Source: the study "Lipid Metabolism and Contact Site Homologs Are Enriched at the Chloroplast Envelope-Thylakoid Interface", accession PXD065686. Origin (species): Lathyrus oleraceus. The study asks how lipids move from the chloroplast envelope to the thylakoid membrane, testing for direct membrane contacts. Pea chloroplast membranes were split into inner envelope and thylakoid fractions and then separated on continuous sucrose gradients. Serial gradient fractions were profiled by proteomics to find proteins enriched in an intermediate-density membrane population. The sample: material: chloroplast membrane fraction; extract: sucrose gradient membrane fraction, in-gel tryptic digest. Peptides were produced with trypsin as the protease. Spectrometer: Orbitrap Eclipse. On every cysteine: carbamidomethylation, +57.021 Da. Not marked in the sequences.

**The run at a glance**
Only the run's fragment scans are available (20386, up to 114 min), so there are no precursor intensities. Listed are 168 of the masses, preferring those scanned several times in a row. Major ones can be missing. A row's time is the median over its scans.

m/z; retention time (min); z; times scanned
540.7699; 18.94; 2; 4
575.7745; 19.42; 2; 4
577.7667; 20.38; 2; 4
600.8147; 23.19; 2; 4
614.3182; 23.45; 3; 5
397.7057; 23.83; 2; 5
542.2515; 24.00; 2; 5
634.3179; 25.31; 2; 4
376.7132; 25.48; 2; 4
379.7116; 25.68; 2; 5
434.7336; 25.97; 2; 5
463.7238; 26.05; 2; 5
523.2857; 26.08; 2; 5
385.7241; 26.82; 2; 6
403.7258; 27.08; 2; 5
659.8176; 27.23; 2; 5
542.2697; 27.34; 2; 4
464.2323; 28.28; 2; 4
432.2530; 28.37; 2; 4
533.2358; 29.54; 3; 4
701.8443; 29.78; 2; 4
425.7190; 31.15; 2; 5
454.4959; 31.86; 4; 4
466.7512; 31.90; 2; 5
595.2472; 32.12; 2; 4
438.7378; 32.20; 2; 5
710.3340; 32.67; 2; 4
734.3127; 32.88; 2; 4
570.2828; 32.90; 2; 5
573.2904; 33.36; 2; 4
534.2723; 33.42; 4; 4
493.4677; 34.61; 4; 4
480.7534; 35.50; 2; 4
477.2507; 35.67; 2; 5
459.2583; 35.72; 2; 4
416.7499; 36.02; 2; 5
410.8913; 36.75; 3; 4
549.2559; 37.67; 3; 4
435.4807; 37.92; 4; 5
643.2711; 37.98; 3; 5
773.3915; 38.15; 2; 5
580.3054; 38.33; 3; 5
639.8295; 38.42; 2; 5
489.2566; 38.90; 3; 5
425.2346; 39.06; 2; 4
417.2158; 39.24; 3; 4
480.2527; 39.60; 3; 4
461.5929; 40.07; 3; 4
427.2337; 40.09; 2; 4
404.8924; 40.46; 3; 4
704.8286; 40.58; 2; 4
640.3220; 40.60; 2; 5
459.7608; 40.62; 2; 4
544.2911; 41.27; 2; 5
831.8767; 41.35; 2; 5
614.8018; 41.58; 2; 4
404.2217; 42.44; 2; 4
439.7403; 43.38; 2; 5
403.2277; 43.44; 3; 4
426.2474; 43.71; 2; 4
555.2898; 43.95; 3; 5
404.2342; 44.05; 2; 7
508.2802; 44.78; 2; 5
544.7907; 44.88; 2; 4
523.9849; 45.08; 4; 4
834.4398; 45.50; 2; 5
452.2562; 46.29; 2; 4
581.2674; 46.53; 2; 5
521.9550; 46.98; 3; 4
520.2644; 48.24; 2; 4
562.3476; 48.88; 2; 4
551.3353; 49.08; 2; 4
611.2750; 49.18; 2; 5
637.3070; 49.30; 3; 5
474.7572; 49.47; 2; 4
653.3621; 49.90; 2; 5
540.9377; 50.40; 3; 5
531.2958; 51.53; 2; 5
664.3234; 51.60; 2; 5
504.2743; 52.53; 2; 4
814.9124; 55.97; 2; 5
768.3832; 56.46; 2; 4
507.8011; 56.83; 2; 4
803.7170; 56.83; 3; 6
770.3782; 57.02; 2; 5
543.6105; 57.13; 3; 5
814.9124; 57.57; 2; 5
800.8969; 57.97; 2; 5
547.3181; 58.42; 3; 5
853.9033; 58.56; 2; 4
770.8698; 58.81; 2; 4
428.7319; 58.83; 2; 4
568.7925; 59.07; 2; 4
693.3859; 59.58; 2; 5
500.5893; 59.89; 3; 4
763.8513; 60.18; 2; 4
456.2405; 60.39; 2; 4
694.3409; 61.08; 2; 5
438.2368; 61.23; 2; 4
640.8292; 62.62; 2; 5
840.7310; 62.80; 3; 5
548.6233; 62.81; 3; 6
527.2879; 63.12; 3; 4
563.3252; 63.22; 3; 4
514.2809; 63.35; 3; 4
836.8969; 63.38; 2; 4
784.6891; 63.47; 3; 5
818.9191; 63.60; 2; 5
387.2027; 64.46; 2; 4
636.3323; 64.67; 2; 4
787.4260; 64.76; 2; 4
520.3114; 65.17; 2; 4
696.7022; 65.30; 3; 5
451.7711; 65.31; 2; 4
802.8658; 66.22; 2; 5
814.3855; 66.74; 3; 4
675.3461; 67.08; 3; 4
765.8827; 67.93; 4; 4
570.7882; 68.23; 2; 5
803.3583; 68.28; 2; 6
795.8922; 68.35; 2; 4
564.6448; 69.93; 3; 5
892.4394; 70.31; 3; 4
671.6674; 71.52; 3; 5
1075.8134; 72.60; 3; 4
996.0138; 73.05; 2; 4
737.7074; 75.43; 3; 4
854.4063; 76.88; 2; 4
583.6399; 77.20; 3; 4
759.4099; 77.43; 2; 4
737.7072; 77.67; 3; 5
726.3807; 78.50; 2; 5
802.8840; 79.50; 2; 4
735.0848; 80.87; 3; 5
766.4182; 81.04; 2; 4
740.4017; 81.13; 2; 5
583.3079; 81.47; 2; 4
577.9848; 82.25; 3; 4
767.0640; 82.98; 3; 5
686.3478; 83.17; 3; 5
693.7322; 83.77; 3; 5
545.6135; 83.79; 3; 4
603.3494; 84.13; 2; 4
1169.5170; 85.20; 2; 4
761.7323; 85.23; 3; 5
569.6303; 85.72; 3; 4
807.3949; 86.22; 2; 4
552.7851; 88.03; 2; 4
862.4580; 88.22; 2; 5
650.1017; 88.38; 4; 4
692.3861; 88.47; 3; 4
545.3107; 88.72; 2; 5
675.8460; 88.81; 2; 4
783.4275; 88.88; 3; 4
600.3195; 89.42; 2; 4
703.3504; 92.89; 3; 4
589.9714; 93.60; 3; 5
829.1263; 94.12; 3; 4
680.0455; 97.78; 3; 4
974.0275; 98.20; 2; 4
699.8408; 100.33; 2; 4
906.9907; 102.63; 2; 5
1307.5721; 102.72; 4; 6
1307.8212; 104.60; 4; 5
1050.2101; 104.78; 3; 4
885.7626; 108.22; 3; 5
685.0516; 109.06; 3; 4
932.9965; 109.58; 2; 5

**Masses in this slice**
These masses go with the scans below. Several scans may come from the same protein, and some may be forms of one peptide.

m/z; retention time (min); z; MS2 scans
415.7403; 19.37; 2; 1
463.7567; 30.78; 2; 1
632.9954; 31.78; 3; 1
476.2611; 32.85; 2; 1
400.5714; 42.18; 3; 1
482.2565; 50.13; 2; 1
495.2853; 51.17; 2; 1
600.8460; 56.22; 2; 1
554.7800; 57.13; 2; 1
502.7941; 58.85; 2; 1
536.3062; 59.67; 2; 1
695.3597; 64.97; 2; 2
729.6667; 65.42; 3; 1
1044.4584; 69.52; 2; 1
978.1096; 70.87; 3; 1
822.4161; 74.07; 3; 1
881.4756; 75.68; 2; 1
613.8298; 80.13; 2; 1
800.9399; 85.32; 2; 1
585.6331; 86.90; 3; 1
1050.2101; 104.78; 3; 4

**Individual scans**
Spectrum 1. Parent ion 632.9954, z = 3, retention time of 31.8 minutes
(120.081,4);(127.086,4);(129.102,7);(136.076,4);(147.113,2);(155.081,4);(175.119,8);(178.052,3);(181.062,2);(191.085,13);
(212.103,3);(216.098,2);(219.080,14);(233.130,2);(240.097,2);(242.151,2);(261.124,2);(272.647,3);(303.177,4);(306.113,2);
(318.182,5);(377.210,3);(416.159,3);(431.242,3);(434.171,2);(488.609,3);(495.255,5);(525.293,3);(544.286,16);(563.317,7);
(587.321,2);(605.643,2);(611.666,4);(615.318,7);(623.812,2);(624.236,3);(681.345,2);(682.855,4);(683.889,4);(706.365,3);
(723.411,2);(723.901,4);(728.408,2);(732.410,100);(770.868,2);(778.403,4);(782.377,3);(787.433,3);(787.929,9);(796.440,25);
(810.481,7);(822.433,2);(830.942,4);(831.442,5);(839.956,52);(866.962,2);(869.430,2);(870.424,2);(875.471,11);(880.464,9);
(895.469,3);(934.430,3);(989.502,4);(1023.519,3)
Possible peptides: {"M[+15.9949]ASQPTNNARPPTVQIR": "90%"}
Source protein: Ras- protein RABD2a (KIW84_033282, A0A9D4XW79)
Labelled peaks: {"155.081": "b2-64", "175.119": "y1", "191.085": "a2", "216.098": "internal-SQ", "219.080": "b2", "242.151": "internal-QI", "306.113": "b3", "416.159": "b4-18", "434.171": "b4", "611.666": "precursor-64^3", "683.889": "y12^2", "723.411": "y13-18^2", "723.901": "y13-17^2", "732.410": "y13^2", "787.433": "y14-18^2", "787.929": "y14-17^2", "796.440": "y14^2", "810.481": "y7", "830.942": "y15-18^2", "831.442": "y15-17^2", "839.956": "y15^2", "866.962": "y16-17^2", "875.471": "y16^2"}

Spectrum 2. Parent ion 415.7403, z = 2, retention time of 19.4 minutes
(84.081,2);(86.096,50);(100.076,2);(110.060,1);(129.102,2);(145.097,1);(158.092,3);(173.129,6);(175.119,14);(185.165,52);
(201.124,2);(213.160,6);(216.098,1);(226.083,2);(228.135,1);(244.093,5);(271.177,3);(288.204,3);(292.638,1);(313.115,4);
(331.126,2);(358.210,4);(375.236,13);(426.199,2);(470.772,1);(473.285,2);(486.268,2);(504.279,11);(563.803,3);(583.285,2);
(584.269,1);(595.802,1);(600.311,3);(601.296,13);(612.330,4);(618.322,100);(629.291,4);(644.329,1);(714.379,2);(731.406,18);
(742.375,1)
Possible peptides: {"VINESLR": "99%"}
Source protein: Protein LUTEIN DEFICIENT 5, chloroplastic (KIW84_033458, A0A9D4XWY2)
Labelled peaks: {"86.096": "imm(L/I)", "158.092": "y1-17", "173.129": "internal-SL-28", "175.119": "y1", "185.165": "a2", "201.124": "internal-SL", "213.160": "b2", "216.098": "internal-NE-28", "226.083": "internal-NE-18", "228.135": "internal-IN", "244.093": "internal-NE", "271.177": "y2-17", "288.204": "y2", "313.115": "internal-NES-18", "331.126": "internal-NES", "358.210": "y3-17", "375.236": "y3", "486.268": "y4-18", "504.279": "y4", "600.311": "y5-18", "601.296": "y5-17", "618.322": "y5", "714.379": "y6-17", "731.406": "y6"}

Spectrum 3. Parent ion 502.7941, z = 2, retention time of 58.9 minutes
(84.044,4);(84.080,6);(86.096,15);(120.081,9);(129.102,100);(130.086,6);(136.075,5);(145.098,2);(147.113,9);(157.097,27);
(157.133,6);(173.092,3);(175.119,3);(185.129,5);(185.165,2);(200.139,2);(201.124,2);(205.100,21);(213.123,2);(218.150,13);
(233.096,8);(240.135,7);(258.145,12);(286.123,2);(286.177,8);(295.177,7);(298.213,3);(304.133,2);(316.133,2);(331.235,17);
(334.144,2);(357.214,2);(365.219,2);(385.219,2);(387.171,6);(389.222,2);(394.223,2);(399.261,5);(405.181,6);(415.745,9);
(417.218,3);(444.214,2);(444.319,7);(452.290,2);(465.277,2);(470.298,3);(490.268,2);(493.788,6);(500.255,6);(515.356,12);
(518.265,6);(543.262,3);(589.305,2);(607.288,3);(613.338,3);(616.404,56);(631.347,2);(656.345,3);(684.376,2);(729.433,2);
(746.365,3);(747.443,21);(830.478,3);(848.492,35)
Possible peptides: {"GVTMTAILAK": "50%", "GVTMTALLAK": "50%"}
Source protein: Dihydrolipoamide acetyltransferase component of pyruvate dehydrogenase complex (KIW84_066128, A0A9D4WGX6)
Labelled peaks (best match): {"84.080": "imm(K-17)", "86.096": "imm(L/I)", "129.102": "a2", "130.086": "y1-17", "145.098": "internal-TA-28", "147.113": "y1", "157.097": "b2", "157.133": "internal-AI-28", "173.092": "internal-TA", "185.129": "internal-AI", "200.139": "y2-18", "201.124": "y2-17", "205.100": "internal-TM-28", "218.150": "y2", "233.096": "internal-TM", "240.135": "b3-18", "258.145": "b3", "286.123": "internal-MTA-18", "286.177": "internal-TAI", "298.213": "internal-AIL", "304.133": "internal-MTA", "316.133": "internal-TMT-18", "331.235": "y3", "334.144": "internal-TMT", "365.219": "y7-18^2", "399.261": "internal-TAIL", "405.181": "internal-TMTA", "415.745": "y8-18^2", "417.218": "internal-MTAI", "444.319": "y4", "465.277": "y9-18^2", "493.788": "precursor-18^2", "515.356": "y5", "543.262": "b6-18", "616.404": "y6", "656.345": "b7-18", "729.433": "y7-18", "747.443": "y7", "830.478": "y8-18", "848.492": "y8"}

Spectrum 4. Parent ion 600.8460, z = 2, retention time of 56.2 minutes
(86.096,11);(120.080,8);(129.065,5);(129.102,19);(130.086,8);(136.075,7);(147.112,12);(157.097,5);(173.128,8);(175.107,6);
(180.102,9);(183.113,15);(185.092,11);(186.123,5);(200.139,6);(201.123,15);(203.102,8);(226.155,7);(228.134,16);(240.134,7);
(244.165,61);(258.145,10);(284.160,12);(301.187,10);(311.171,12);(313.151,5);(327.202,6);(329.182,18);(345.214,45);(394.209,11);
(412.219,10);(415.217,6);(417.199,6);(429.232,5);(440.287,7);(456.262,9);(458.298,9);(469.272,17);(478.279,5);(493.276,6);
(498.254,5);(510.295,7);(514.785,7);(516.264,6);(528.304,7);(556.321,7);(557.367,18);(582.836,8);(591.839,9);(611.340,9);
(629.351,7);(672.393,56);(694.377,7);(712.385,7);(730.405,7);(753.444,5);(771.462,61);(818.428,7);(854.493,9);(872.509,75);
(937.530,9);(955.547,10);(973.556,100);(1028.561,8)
Possible peptides: {"AGVTTVDVLTPK": "99%"}
Source protein: H(+)-exporting diphosphatase (KIW84_041225, A0A9D4X9E0)
Labelled peaks: {"86.096": "imm(L/I)", "129.065": "b2", "129.102": "y1-18", "130.086": "y1-17", "147.112": "y1", "157.097": "internal-GV", "173.128": "internal-VT-28", "175.107": "internal-TT-28", "183.113": "internal-VT-18", "185.092": "internal-TT-18", "200.139": "a3", "201.123": "internal-VT", "203.102": "internal-TT", "226.155": "y2-18", "228.134": "b3", "240.134": "internal-GVT-18", "244.165": "y2", "258.145": "internal-GVT", "301.187": "a4", "311.171": "b4-18", "327.202": "y3-18", "329.182": "b4", "345.214": "y3", "412.219": "b5-18", "415.217": "internal-TVDV", "417.199": "internal-TTVD", "429.232": "internal-DVLT", "440.287": "y4-18", "458.298": "y4", "478.279": "y9-18^2", "528.304": "y10-17^2", "556.321": "y11-18^2", "557.367": "y5", "591.839": "precursor-18^2", "672.393": "y6", "753.444": "y7-18", "771.462": "y7", "854.493": "y8-18", "872.509": "y8", "955.547": "y9-18", "973.556": "y9"}

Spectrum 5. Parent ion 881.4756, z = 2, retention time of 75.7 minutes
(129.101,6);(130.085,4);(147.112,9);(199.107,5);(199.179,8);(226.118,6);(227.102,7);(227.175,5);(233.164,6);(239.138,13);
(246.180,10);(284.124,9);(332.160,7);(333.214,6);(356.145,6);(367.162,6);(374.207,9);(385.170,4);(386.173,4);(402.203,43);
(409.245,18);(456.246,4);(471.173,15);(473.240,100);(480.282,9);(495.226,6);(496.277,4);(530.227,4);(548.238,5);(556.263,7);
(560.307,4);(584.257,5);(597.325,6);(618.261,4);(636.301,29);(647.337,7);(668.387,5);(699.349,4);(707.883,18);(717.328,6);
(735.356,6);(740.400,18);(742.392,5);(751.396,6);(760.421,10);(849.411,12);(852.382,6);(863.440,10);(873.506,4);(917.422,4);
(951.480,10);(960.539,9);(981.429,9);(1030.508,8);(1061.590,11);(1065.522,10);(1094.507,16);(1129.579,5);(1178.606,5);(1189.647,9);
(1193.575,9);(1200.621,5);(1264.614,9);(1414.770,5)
Possible peptides: {"LFSPQQTSILSGNIEK": "99%"}
Source protein: NTF2-like domain-containing protein (KIW84_063967, A0A9D5AAE6)
Labelled peaks: {"129.101": "y1-18", "130.085": "y1-17", "147.112": "y1", "233.164": "a2", "560.307": "y5", "647.337": "y6", "707.883": "y13^2", "742.392": "y14-18^2", "751.396": "y14^2", "760.421": "y7", "873.506": "y8", "960.539": "y9", "1061.590": "y10", "1189.647": "y11", "1414.770": "y13"}

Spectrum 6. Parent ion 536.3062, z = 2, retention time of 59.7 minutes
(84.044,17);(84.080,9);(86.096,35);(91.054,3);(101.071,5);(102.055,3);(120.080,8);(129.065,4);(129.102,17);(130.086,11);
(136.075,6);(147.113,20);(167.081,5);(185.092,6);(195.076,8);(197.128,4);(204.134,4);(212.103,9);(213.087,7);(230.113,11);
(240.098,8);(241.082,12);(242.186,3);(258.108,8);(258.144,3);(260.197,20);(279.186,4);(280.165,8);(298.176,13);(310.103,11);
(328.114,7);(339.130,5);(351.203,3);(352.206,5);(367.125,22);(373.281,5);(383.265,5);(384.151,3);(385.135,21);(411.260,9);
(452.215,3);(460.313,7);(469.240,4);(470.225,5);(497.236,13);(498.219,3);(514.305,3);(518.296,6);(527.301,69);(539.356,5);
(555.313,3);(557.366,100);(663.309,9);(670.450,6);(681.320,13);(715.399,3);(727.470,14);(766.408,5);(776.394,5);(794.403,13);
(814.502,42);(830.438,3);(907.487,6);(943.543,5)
Possible peptides: {"QESGLPSILK": "99%"}
Source protein: Protein LUTEIN DEFICIENT 5, chloroplastic (KIW84_033458, A0A9D4XWY2)
Labelled peaks: {"84.044": "imm(E-18)", "84.080": "imm(K-17)", "86.096": "imm(L/I)", "101.071": "a1", "102.055": "imm(E)", "129.102": "y1-18", "130.086": "y1-17", "147.113": "y1", "167.081": "internal-PS-18", "185.092": "internal-PS", "230.113": "a2", "240.098": "b2-18", "241.082": "b2-17", "242.186": "y2-18", "258.108": "b2", "258.144": "internal-SGL", "260.197": "y2", "279.186": "y5^2", "280.165": "internal-LPS-18", "298.176": "internal-LPS", "328.114": "b3-17", "373.281": "y3", "384.151": "b4-18", "385.135": "b4-17", "411.260": "internal-LPSI", "460.313": "y4", "497.236": "b5-18", "498.219": "b5-17", "527.301": "precursor-18^2", "539.356": "y5-18", "557.366": "y5", "670.450": "y6", "681.320": "b7-18", "727.470": "y7", "794.403": "b8-18", "814.502": "y8", "907.487": "b9-18", "943.543": "y9"}

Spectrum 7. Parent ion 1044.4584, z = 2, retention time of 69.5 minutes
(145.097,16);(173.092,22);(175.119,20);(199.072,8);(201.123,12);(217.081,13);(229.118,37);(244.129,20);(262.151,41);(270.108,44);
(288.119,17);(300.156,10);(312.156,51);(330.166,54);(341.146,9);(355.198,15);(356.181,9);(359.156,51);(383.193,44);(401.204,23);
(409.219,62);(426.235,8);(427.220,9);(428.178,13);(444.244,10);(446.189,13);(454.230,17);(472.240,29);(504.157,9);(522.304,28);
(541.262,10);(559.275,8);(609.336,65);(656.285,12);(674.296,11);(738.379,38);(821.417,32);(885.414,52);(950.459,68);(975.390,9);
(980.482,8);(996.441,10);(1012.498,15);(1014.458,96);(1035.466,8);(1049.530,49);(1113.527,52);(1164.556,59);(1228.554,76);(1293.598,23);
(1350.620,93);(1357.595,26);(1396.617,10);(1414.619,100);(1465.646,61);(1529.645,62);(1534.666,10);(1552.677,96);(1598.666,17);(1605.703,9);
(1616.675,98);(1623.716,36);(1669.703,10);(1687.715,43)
Possible peptides: {"LDTAASDGEDVEM[+15.9949]ESLFSR": "99%"}
Source protein: Protein LUTEIN DEFICIENT 5, chloroplastic (KIW84_033458, A0A9D4XWY2)
Labelled peaks: {"145.097": "internal-TA-28", "173.092": "internal-TA", "175.119": "y1", "199.072": "internal-DT-18", "201.123": "a2", "217.081": "internal-DT", "229.118": "b2", "244.129": "internal-TAA", "262.151": "y2", "270.108": "internal-DTA-18", "288.119": "internal-DTA", "312.156": "b3-18", "330.166": "b3", "359.156": "internal-DTAA", "383.193": "b4-18", "401.204": "b4", "409.219": "y3", "444.244": "a5", "454.230": "b5-18", "472.240": "b5", "522.304": "y4", "541.262": "b6-18", "559.275": "b6", "609.336": "y5", "656.285": "b7-18", "674.296": "b7", "738.379": "y6", "821.417": "y7-64", "885.414": "y7", "950.459": "y8-64", "975.390": "b10", "996.441": "y8-18", "1014.458": "y8", "1049.530": "y9-64", "1113.527": "y9", "1164.556": "y10-64", "1228.554": "y10", "1293.598": "y11-64", "1350.620": "y12-64", "1357.595": "y11", "1396.617": "y12-18", "1414.619": "y12", "1465.646": "y13-64", "1529.645": "y13", "1552.677": "y14-64", "1598.666": "y14-18", "1616.675": "y14", "1623.716": "y15-64", "1669.703": "y15-18", "1687.715": "y15"}

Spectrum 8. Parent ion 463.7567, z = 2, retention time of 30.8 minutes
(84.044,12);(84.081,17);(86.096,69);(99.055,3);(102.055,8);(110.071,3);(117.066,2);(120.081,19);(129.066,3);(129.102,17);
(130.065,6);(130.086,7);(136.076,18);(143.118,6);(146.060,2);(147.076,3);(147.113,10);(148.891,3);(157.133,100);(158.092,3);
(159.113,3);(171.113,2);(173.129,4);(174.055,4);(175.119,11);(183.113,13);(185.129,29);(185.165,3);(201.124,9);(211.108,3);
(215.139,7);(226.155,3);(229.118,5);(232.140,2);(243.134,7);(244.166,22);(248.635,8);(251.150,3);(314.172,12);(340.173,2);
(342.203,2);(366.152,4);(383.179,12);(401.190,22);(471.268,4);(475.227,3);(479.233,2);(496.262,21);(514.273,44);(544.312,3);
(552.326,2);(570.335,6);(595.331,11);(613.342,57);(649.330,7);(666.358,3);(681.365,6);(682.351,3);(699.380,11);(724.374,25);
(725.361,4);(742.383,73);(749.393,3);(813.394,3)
Possible peptides: unidentified

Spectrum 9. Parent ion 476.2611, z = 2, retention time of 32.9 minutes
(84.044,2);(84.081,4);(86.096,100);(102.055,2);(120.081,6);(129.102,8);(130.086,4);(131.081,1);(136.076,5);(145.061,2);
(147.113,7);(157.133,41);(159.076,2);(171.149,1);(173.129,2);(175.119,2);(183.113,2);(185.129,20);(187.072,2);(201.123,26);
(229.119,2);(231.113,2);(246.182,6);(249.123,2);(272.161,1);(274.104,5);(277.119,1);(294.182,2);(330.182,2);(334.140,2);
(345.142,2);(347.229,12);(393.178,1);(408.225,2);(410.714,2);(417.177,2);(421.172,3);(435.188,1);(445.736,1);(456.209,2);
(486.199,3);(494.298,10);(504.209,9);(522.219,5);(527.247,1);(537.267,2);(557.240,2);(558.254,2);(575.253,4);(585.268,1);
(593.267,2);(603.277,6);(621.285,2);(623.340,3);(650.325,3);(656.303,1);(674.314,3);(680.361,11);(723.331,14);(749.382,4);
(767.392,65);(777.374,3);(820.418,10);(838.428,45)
Possible peptides: {"IASGEFTVK": "99%"}
Source protein: Protein LUTEIN DEFICIENT 5, chloroplastic (KIW84_033458, A0A9D4XWY2)
Labelled peaks: {"84.044": "imm(E-18)", "84.081": "imm(K-17)", "86.096": "imm(L/I)", "102.055": "imm(E)", "120.081": "imm(F)", "129.102": "y1-18", "130.086": "y1-17", "131.081": "internal-AS-28", "145.061": "internal-SG", "147.113": "y1", "157.133": "a2", "159.076": "internal-AS", "173.129": "internal-TV-28", "183.113": "internal-TV-18", "185.129": "b2", "187.072": "internal-GE", "201.123": "internal-TV", "231.113": "internal-FT-18", "246.182": "y2", "249.123": "internal-FT", "272.161": "b3", "274.104": "internal-SGE", "277.119": "internal-EF", "334.140": "internal-GEF", "345.142": "internal-ASGE", "347.229": "y3", "410.714": "y8-18^2", "421.172": "internal-SGEF", "435.188": "internal-GEFT", "494.298": "y4", "623.340": "y5", "680.361": "y6", "749.382": "y7-18", "767.392": "y7", "820.418": "y8-18", "838.428": "y8"}

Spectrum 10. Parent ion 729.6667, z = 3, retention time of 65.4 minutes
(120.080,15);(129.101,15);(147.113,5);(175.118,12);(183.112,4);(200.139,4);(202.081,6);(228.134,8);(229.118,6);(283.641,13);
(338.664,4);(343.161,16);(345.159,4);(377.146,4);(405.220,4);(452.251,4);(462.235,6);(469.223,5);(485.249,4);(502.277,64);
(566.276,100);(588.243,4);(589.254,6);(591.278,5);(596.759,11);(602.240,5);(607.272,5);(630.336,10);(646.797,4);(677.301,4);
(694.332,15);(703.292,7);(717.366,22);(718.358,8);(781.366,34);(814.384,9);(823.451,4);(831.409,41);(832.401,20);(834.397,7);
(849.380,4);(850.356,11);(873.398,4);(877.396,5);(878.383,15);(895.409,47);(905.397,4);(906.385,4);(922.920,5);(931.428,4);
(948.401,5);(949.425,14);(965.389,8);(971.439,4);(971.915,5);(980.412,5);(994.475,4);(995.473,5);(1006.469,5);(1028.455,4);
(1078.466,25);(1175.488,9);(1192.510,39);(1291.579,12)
Possible peptides: unassigned

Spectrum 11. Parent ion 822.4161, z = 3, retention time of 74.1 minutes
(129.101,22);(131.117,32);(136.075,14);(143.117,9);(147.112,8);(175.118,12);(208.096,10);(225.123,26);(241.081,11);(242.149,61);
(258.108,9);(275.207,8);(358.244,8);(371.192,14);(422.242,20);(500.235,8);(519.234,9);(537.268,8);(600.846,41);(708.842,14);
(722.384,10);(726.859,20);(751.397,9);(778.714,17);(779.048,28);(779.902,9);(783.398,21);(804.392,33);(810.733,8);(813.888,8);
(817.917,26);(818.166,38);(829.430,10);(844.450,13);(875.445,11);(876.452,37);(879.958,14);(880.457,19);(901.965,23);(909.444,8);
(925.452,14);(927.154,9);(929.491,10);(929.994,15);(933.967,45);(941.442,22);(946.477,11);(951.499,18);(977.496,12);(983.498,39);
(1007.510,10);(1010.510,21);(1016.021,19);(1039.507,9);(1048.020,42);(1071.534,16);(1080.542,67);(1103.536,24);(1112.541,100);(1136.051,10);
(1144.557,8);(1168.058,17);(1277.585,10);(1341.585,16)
Possible peptides: {"LQEEVDSVLGDRFPTIEDM[+15.9949]KK": "99%"}
Source protein: Protein LUTEIN DEFICIENT 5, chloroplastic (KIW84_033458, A0A9D4XWY2)
Labelled peaks: {"129.101": "y1-18", "147.112": "y1", "225.123": "b2-17", "242.149": "b2", "258.108": "internal-QE", "275.207": "y2", "358.244": "y3-64", "371.192": "b3", "422.242": "y3", "500.235": "b4", "537.268": "y4", "726.859": "y12^2", "751.397": "y13-64^2", "783.398": "y13^2", "844.450": "y15-64^2", "876.452": "y15^2", "901.965": "y16-64^2", "925.452": "y16-17^2", "933.967": "y16^2", "951.499": "y17-64^2", "977.496": "y8", "983.498": "y17^2", "1016.021": "y18-64^2", "1039.507": "y18-17^2", "1048.020": "y18^2", "1080.542": "y19-64^2", "1103.536": "y19-18^2", "1112.541": "y19^2", "1168.058": "y20-17^2"}

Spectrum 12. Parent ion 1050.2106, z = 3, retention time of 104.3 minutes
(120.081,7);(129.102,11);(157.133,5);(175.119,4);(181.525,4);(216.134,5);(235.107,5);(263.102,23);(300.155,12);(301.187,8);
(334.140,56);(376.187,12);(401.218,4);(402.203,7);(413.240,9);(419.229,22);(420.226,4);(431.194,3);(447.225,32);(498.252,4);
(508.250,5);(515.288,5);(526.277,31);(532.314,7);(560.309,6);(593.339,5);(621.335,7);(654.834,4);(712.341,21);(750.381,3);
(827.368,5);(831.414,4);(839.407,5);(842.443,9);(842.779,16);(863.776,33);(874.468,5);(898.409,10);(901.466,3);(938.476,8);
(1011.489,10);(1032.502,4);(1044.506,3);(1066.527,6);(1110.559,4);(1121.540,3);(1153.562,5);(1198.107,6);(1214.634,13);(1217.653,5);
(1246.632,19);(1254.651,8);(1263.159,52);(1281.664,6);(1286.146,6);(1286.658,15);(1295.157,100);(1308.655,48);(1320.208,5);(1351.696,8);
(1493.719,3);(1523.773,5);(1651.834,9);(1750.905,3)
Possible peptides: {"FDAILPPGQGAIM[+15.9949]AVGASKPTVLADADGFFR": "99%"}
Source protein: Dihydrolipoamide acetyltransferase component of pyruvate dehydrogenase complex (KIW84_066128, A0A9D4WGX6)
Labelled peaks: {"120.081": "imm(F)", "175.119": "y1", "216.134": "internal-SK", "235.107": "a2", "263.102": "b2", "300.155": "internal-DAI", "334.140": "b3", "413.240": "internal-DAIL", "419.229": "a4", "447.225": "b4", "508.250": "internal-PPGQGA", "526.277": "y4", "532.314": "a5", "560.309": "b5", "654.834": "y12^2", "712.341": "y6", "827.368": "y7", "898.409": "y8", "1011.489": "y9", "1110.559": "y10", "1198.107": "y24^2", "1214.634": "y25-64^2", "1246.632": "y25^2", "1254.651": "b26^2", "1263.159": "y26-64^2", "1286.146": "y26-18^2", "1286.658": "y26-17^2", "1295.157": "y26^2", "1308.655": "y12", "1351.696": "y27^2", "1523.773": "y14", "1651.834": "y16", "1750.905": "y17"}

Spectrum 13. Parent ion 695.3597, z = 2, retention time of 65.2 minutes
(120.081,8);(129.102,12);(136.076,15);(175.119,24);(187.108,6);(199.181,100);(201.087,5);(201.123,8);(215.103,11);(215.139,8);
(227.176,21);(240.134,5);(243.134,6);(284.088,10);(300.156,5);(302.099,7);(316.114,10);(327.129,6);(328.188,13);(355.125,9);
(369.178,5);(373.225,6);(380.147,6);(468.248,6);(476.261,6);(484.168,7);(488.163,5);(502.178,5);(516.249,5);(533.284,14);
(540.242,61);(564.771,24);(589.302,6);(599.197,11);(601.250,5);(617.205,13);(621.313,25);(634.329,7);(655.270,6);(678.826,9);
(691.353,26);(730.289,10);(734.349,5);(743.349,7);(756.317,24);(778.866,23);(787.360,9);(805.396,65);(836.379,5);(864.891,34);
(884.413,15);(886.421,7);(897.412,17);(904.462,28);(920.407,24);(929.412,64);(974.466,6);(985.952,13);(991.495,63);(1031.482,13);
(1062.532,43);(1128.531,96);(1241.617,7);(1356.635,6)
Possible peptides: {"VDIASVNGTGPFGR": "99%"}
Source protein: Dihydrolipoamide acetyltransferase component of pyruvate dehydrogenase complex (KIW84_066128, A0A9D4WGX6)
Labelled peaks: {"120.081": "imm(F)", "175.119": "y1", "187.108": "a2", "215.103": "b2", "300.156": "internal-DIA", "328.188": "b3", "468.248": "b5-18", "476.261": "y4", "533.284": "y5", "634.329": "y6", "691.353": "y7", "805.396": "y8", "904.462": "y9", "974.466": "y10-17", "991.495": "y10", "1062.532": "y11"}

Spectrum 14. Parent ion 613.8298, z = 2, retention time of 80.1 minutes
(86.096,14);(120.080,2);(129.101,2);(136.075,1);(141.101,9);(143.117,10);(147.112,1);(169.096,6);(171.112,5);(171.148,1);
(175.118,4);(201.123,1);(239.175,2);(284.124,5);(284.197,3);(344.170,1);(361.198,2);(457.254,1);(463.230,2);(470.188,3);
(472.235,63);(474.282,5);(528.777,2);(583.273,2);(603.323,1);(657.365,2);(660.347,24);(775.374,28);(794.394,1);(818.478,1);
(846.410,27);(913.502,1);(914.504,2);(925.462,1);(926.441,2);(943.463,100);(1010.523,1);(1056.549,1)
Possible peptides: {"GLIPADGEIWR": "99%"}
Source protein: Protein LUTEIN DEFICIENT 5, chloroplastic (KIW84_033458, A0A9D4XWY2)
Labelled peaks: {"86.096": "imm(L/I)", "141.101": "internal-PA-28", "143.117": "a2", "169.096": "internal-PA", "171.112": "b2", "175.118": "y1", "284.124": "internal-PAD", "284.197": "b3", "344.170": "y2-17", "361.198": "y2", "457.254": "y3-17", "463.230": "y8-18^2", "470.188": "internal-PADGE", "472.235": "y8^2", "474.282": "y3", "528.777": "y9^2", "583.273": "internal-PADGEI", "603.323": "y4", "660.347": "y5", "775.374": "y6", "846.410": "y7", "926.441": "y8-17", "943.463": "y8", "1056.549": "y9"}

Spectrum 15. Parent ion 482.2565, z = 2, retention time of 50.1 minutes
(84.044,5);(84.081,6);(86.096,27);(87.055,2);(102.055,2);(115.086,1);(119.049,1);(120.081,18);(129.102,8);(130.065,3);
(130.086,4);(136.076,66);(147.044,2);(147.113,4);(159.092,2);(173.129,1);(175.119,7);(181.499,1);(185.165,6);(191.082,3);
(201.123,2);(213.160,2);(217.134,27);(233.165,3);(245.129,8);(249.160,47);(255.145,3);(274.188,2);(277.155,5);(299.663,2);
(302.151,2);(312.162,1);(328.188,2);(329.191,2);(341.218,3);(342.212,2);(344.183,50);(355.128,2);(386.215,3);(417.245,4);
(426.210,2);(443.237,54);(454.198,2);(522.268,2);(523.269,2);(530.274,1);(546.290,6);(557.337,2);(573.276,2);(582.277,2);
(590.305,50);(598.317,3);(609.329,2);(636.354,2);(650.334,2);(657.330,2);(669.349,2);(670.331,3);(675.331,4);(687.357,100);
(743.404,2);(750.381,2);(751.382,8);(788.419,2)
Possible peptides: {"YLPFGGGPR": "99%"}
Source protein: Protein LUTEIN DEFICIENT 5, chloroplastic (KIW84_033458, A0A9D4XWY2)
Labelled peaks: {"86.096": "imm(L/I)", "120.081": "imm(F)", "136.076": "imm(Y)", "175.119": "y1", "217.134": "internal-PF-28", "245.129": "internal-PF", "249.160": "a2", "255.145": "y2-17", "277.155": "b2", "302.151": "internal-PFG", "329.191": "y3", "344.183": "y7^2", "386.215": "y4", "426.210": "y5-17", "443.237": "y5", "573.276": "y6-17", "590.305": "y6", "670.331": "y7-17", "687.357": "y7"}

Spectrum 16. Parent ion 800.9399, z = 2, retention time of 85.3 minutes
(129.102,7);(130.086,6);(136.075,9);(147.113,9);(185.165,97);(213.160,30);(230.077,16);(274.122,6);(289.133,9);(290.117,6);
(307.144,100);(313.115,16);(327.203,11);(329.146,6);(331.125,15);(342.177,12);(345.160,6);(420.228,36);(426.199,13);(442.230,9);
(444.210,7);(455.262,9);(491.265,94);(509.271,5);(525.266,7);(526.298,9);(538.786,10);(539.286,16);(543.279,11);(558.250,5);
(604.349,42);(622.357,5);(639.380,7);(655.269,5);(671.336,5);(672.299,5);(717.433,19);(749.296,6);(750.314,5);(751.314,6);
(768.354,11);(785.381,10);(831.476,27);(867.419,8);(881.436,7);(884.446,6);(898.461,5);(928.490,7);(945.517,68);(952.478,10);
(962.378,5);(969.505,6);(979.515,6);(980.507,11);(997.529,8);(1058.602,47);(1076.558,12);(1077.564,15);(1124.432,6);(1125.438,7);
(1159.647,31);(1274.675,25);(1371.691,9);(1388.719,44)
Possible peptides: {"LVNDTLNNLIAICK": "99%"}
Source protein: Protein LUTEIN DEFICIENT 5, chloroplastic (KIW84_033458, A0A9D4XWY2)
Labelled peaks: {"129.102": "y1-18", "130.086": "y1-17", "147.113": "y1", "185.165": "a2", "213.160": "b2", "230.077": "internal-ND", "274.122": "internal-IC", "289.133": "y2-18", "290.117": "y2-17", "307.144": "y2", "313.115": "internal-NDT-18", "327.203": "b3", "329.146": "internal-VND", "331.125": "internal-NDT", "342.177": "internal-LNN", "345.160": "internal-AIC", "420.228": "y3", "442.230": "b4", "444.210": "internal-NDTL", "455.262": "internal-LNNL", "491.265": "y4", "525.266": "b5-18", "543.279": "b5", "604.349": "y5", "717.433": "y6", "831.476": "y7", "867.419": "b8-17", "884.446": "b8", "928.490": "y8-17", "945.517": "y8", "979.515": "b9-18", "980.507": "b9-17", "997.529": "b9", "1058.602": "y9", "1159.647": "y10", "1274.675": "y11", "1371.691": "y12-17", "1388.719": "y12"}

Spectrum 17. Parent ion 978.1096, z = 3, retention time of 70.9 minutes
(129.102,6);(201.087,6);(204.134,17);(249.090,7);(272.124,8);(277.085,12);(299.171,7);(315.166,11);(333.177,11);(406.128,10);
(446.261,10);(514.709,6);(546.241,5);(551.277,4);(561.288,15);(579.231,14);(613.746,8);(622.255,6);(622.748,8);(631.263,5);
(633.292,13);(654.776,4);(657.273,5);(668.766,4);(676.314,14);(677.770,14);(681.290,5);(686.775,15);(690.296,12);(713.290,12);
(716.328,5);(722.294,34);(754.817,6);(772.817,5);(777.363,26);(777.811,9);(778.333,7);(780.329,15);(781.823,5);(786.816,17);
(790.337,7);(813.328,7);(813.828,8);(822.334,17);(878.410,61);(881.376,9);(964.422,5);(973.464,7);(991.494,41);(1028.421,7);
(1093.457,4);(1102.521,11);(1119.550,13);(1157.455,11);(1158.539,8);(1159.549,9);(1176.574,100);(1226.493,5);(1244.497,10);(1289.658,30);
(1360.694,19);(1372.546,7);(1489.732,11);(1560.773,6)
Possible peptides: none found

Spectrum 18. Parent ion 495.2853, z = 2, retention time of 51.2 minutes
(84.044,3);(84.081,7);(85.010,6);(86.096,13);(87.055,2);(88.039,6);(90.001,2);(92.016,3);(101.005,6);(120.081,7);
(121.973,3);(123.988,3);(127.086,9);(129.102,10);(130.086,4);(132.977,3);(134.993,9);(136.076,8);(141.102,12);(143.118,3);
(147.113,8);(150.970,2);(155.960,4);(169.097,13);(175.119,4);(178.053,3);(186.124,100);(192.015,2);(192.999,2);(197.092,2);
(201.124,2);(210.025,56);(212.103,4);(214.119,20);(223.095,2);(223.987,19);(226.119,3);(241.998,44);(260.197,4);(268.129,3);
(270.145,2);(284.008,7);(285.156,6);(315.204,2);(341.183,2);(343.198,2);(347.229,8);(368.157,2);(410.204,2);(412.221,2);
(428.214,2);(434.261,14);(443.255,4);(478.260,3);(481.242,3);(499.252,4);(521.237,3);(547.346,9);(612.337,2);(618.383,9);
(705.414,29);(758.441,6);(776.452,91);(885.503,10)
Possible peptides: {"NVASALSSLK": "99%"}
Source protein: Phosphoribosylaminoimidazole-succinocarboxamide synthase, chloroplastic (KIW84_022188, A0A9D4YDR9)
Labelled peaks: {"84.081": "imm(K-17)", "86.096": "imm(L/I)", "87.055": "a1", "129.102": "y1-18", "130.086": "y1-17", "147.113": "y1", "186.124": "a2", "197.092": "b2-17", "201.124": "internal-LS", "214.119": "b2", "260.197": "y2", "268.129": "b3-17", "285.156": "b3", "343.198": "internal-ASAL", "347.229": "y3", "434.261": "y4", "547.346": "y5", "618.383": "y6", "705.414": "y7", "758.441": "y8-18", "776.452": "y8"}

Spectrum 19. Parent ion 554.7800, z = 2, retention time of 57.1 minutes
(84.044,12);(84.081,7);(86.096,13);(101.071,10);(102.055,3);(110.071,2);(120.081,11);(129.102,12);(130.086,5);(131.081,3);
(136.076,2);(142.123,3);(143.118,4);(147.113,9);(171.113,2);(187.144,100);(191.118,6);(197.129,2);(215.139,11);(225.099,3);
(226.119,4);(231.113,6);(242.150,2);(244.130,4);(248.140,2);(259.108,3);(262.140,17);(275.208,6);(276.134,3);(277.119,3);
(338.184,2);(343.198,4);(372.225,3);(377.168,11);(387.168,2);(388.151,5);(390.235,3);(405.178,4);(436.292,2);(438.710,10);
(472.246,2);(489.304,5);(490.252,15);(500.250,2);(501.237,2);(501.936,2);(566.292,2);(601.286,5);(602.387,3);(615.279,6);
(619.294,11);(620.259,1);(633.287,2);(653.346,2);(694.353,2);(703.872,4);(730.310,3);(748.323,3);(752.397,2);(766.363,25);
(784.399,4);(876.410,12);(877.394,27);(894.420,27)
Possible peptides: {"TIQFELDDK": "99%"}
Source protein: Chloroplast stem-loop binding protein of 41 kDa a (KIW84_061687, A0A9D4W580)
Labelled peaks: {"84.044": "imm(E-18)", "84.081": "imm(K-17)", "86.096": "imm(L/I)", "101.071": "imm(Q)", "102.055": "imm(E)", "120.081": "imm(F)", "129.102": "y1-18", "130.086": "y1-17", "147.113": "y1", "187.144": "a2", "197.129": "b2-18", "215.139": "b2", "242.150": "internal-IQ", "244.130": "y2-18", "248.140": "internal-QF-28", "259.108": "internal-FE-18", "262.140": "y2", "276.134": "internal-QF", "277.119": "internal-FE", "343.198": "b3", "377.168": "y3", "387.168": "internal-QFE-18", "405.178": "internal-QFE", "438.710": "y7-18^2", "472.246": "y4-18", "490.252": "y4", "601.286": "y5-18", "619.294": "y5", "766.363": "y6", "876.410": "y7-18", "877.394": "y7-17", "894.420": "y7"}
Probable co-eluting peptide: AFSHLLDM[+15.9949]ELVDKK, charge 3, m/z 554.62; its peaks: y2 275.208, y3 390.235, y4 489.304, y5 602.387, b7 784.399

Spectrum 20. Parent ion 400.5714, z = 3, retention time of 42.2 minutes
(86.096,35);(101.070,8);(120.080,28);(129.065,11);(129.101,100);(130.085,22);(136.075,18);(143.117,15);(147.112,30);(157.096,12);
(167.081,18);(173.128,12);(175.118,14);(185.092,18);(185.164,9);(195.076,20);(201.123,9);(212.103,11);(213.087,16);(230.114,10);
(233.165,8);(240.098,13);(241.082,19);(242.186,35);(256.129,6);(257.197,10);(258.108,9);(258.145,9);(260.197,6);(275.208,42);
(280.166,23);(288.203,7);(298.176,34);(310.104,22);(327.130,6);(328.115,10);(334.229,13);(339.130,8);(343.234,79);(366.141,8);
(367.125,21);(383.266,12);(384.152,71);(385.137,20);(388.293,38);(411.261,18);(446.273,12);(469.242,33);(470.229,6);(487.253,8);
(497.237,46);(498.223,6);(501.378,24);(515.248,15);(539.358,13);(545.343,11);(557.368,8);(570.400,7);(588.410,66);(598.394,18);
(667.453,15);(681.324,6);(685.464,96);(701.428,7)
Against scan 6, this peptide measures about 128.09 Da heavier. Shared peaks include scan 6's b2 and y1. Moved by the same mass, divided by the ion's charge: that scan's y2 to 388.293 (y3 here), y3 to 501.378 (y4 here), y4 to 588.410 (y5 here), y5 to 685.464 (y6 here), y5^2 to 343.234 (y6^2 here).
Possible peptides: {"QESGLPSILKK": "99%"}
Source protein: Protein LUTEIN DEFICIENT 5, chloroplastic (KIW84_033458, A0A9D4XWY2)
Labelled peaks: {"86.096": "imm(L/I)", "101.070": "a1", "129.101": "y1-18", "130.085": "y1-17", "147.112": "y1", "157.096": "internal-PS-28", "167.081": "internal-PS-18", "173.128": "internal-SI-28", "185.092": "internal-PS", "201.123": "internal-SI", "230.114": "a2", "240.098": "b2-18", "241.082": "b2-17", "242.186": "internal-LK", "257.197": "y2-18", "258.108": "b2", "258.145": "internal-SGL", "275.208": "y2", "280.166": "internal-LPS-18", "298.176": "internal-LPS", "327.130": "b3-18", "328.115": "b3-17", "334.229": "y6-18^2", "343.234": "y6^2", "384.152": "b4-18", "385.137": "b4-17", "388.293": "y3", "411.261": "internal-LPSI", "487.253": "a5", "497.237": "b5-18", "498.223": "b5-17", "501.378": "y4", "515.248": "b5", "539.358": "internal-PSILK", "570.400": "y5-18", "588.410": "y5", "667.453": "y6-18", "681.324": "b7-18", "685.464": "y6"}

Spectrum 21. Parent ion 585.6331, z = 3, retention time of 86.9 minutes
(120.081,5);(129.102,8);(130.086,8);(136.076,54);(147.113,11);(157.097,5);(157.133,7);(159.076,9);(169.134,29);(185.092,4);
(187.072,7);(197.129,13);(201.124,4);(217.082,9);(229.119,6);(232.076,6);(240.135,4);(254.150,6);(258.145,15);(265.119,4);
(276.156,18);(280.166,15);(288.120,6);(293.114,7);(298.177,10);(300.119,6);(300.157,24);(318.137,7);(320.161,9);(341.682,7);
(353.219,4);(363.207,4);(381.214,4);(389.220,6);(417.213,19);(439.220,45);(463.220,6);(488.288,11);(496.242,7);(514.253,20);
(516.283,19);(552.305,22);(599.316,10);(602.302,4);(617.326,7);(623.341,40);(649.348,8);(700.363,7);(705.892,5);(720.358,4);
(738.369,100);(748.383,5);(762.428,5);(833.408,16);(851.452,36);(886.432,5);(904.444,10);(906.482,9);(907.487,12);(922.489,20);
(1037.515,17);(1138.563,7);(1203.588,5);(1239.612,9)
Possible peptides: {"VGYPVTTDALDALYEK": "99%"}
Source protein: Dihydrolipoamide acetyltransferase component of pyruvate dehydrogenase complex (KIW84_066128, A0A9D4WGX6)
Labelled peaks: {"129.102": "a2", "130.086": "y1-17", "136.076": "imm(Y)", "147.113": "y1", "157.097": "b2", "159.076": "internal-DA-28", "169.134": "internal-PV-28", "187.072": "internal-DA", "197.129": "internal-PV", "201.124": "internal-VT", "217.082": "internal-TD", "229.119": "internal-LD", "258.145": "y2-18", "265.119": "internal-YE-28", "276.156": "y2", "280.166": "internal-PVT-18", "288.120": "internal-TDA", "293.114": "internal-YE", "298.177": "internal-PVT", "300.157": "internal-DAL", "320.161": "b3", "389.220": "a4", "417.213": "b4", "439.220": "y3", "463.220": "internal-DALY", "488.288": "a5", "514.253": "internal-PVTTD", "516.283": "b5", "552.305": "y4", "599.316": "b6-18", "617.326": "b6", "623.341": "y5", "700.363": "b7-18", "720.358": "y6-18", "738.369": "y6", "833.408": "b8", "851.452": "y7", "886.432": "b9-18", "904.444": "b9", "922.489": "y8", "1037.515": "y9", "1138.563": "y10", "1203.588": "b12", "1239.612": "y11"}

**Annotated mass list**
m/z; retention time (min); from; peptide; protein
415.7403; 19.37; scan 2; VINESLR; Protein LUTEIN DEFICIENT 5, chloroplastic (A0A9D4XWY2)
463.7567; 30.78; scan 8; not assigned; -
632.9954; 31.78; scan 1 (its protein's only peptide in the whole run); M[+15.9949]ASQPTNNARPPTVQIR; Ras- protein RABD2a (A0A9D4XW79) (rests on one peptide)
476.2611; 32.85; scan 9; IASGEFTVK; Protein LUTEIN DEFICIENT 5, chloroplastic (A0A9D4XWY2)
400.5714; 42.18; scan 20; QESGLPSILKK; Protein LUTEIN DEFICIENT 5, chloroplastic (A0A9D4XWY2)
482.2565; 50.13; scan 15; YLPFGGGPR; Protein LUTEIN DEFICIENT 5, chloroplastic (A0A9D4XWY2)
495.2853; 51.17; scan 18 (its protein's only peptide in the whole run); NVASALSSLK; Phosphoribosylaminoimidazole-succinocarboxamide synthase, chloroplastic (A0A9D4YDR9) (rests on one peptide)
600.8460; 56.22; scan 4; AGVTTVDVLTPK; H(+)-exporting diphosphatase (A0A9D4X9E0)
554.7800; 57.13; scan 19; TIQFELDDK; Chloroplast stem-loop binding protein of 41 kDa a (A0A9D4W580)
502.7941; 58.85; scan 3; GVTMTAILAK (I or L uncertain); Dihydrolipoamide acetyltransferase component of pyruvate dehydrogenase complex (A0A9D4WGX6)
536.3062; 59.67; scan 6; QESGLPSILK; Protein LUTEIN DEFICIENT 5, chloroplastic (A0A9D4XWY2)
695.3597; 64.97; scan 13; VDIASVNGTGPFGR; Dihydrolipoamide acetyltransferase component of pyruvate dehydrogenase complex (A0A9D4WGX6)
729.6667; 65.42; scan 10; not assigned; -
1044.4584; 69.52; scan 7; LDTAASDGEDVEM[+15.9949]ESLFSR; Protein LUTEIN DEFICIENT 5, chloroplastic (A0A9D4XWY2)
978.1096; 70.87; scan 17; not assigned; -
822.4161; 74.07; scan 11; LQEEVDSVLGDRFPTIEDM[+15.9949]KK; Protein LUTEIN DEFICIENT 5, chloroplastic (A0A9D4XWY2)
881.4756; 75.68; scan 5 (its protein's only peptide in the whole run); LFSPQQTSILSGNIEK; NTF2-like domain-containing protein (A0A9D5AAE6) (rests on one peptide)
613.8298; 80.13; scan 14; GLIPADGEIWR; Protein LUTEIN DEFICIENT 5, chloroplastic (A0A9D4XWY2)
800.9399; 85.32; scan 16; LVNDTLNNLIAICK; Protein LUTEIN DEFICIENT 5, chloroplastic (A0A9D4XWY2)
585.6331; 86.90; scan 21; VGYPVTTDALDALYEK; Dihydrolipoamide acetyltransferase component of pyruvate dehydrogenase complex (A0A9D4WGX6)
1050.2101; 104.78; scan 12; FDAILPPGQGAIM[+15.9949]AVGASKPTVLADADGFFR; Dihydrolipoamide acetyltransferase component of pyruvate dehydrogenase complex (A0A9D4WGX6)

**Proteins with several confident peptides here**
- Scans 2, 6, 7, 9, 11, 14, 15, 16 and 20: 9 peptides of Protein LUTEIN DEFICIENT 5, chloroplastic (KIW84_033458, A0A9D4XWY2). These scans cover residues 96-115, 212-222, 255-273, 340-353, 427-447, 454-460 and 530-538 of its 633 residues.
- Scans 3, 12, 13 and 21: 4 peptides of Dihydrolipoamide acetyltransferase component of pyruvate dehydrogenase complex (KIW84_066128, A0A9D4WGX6). These scans cover residues 200-213, 288-303, 308-317 and 412-442 of its 482 residues.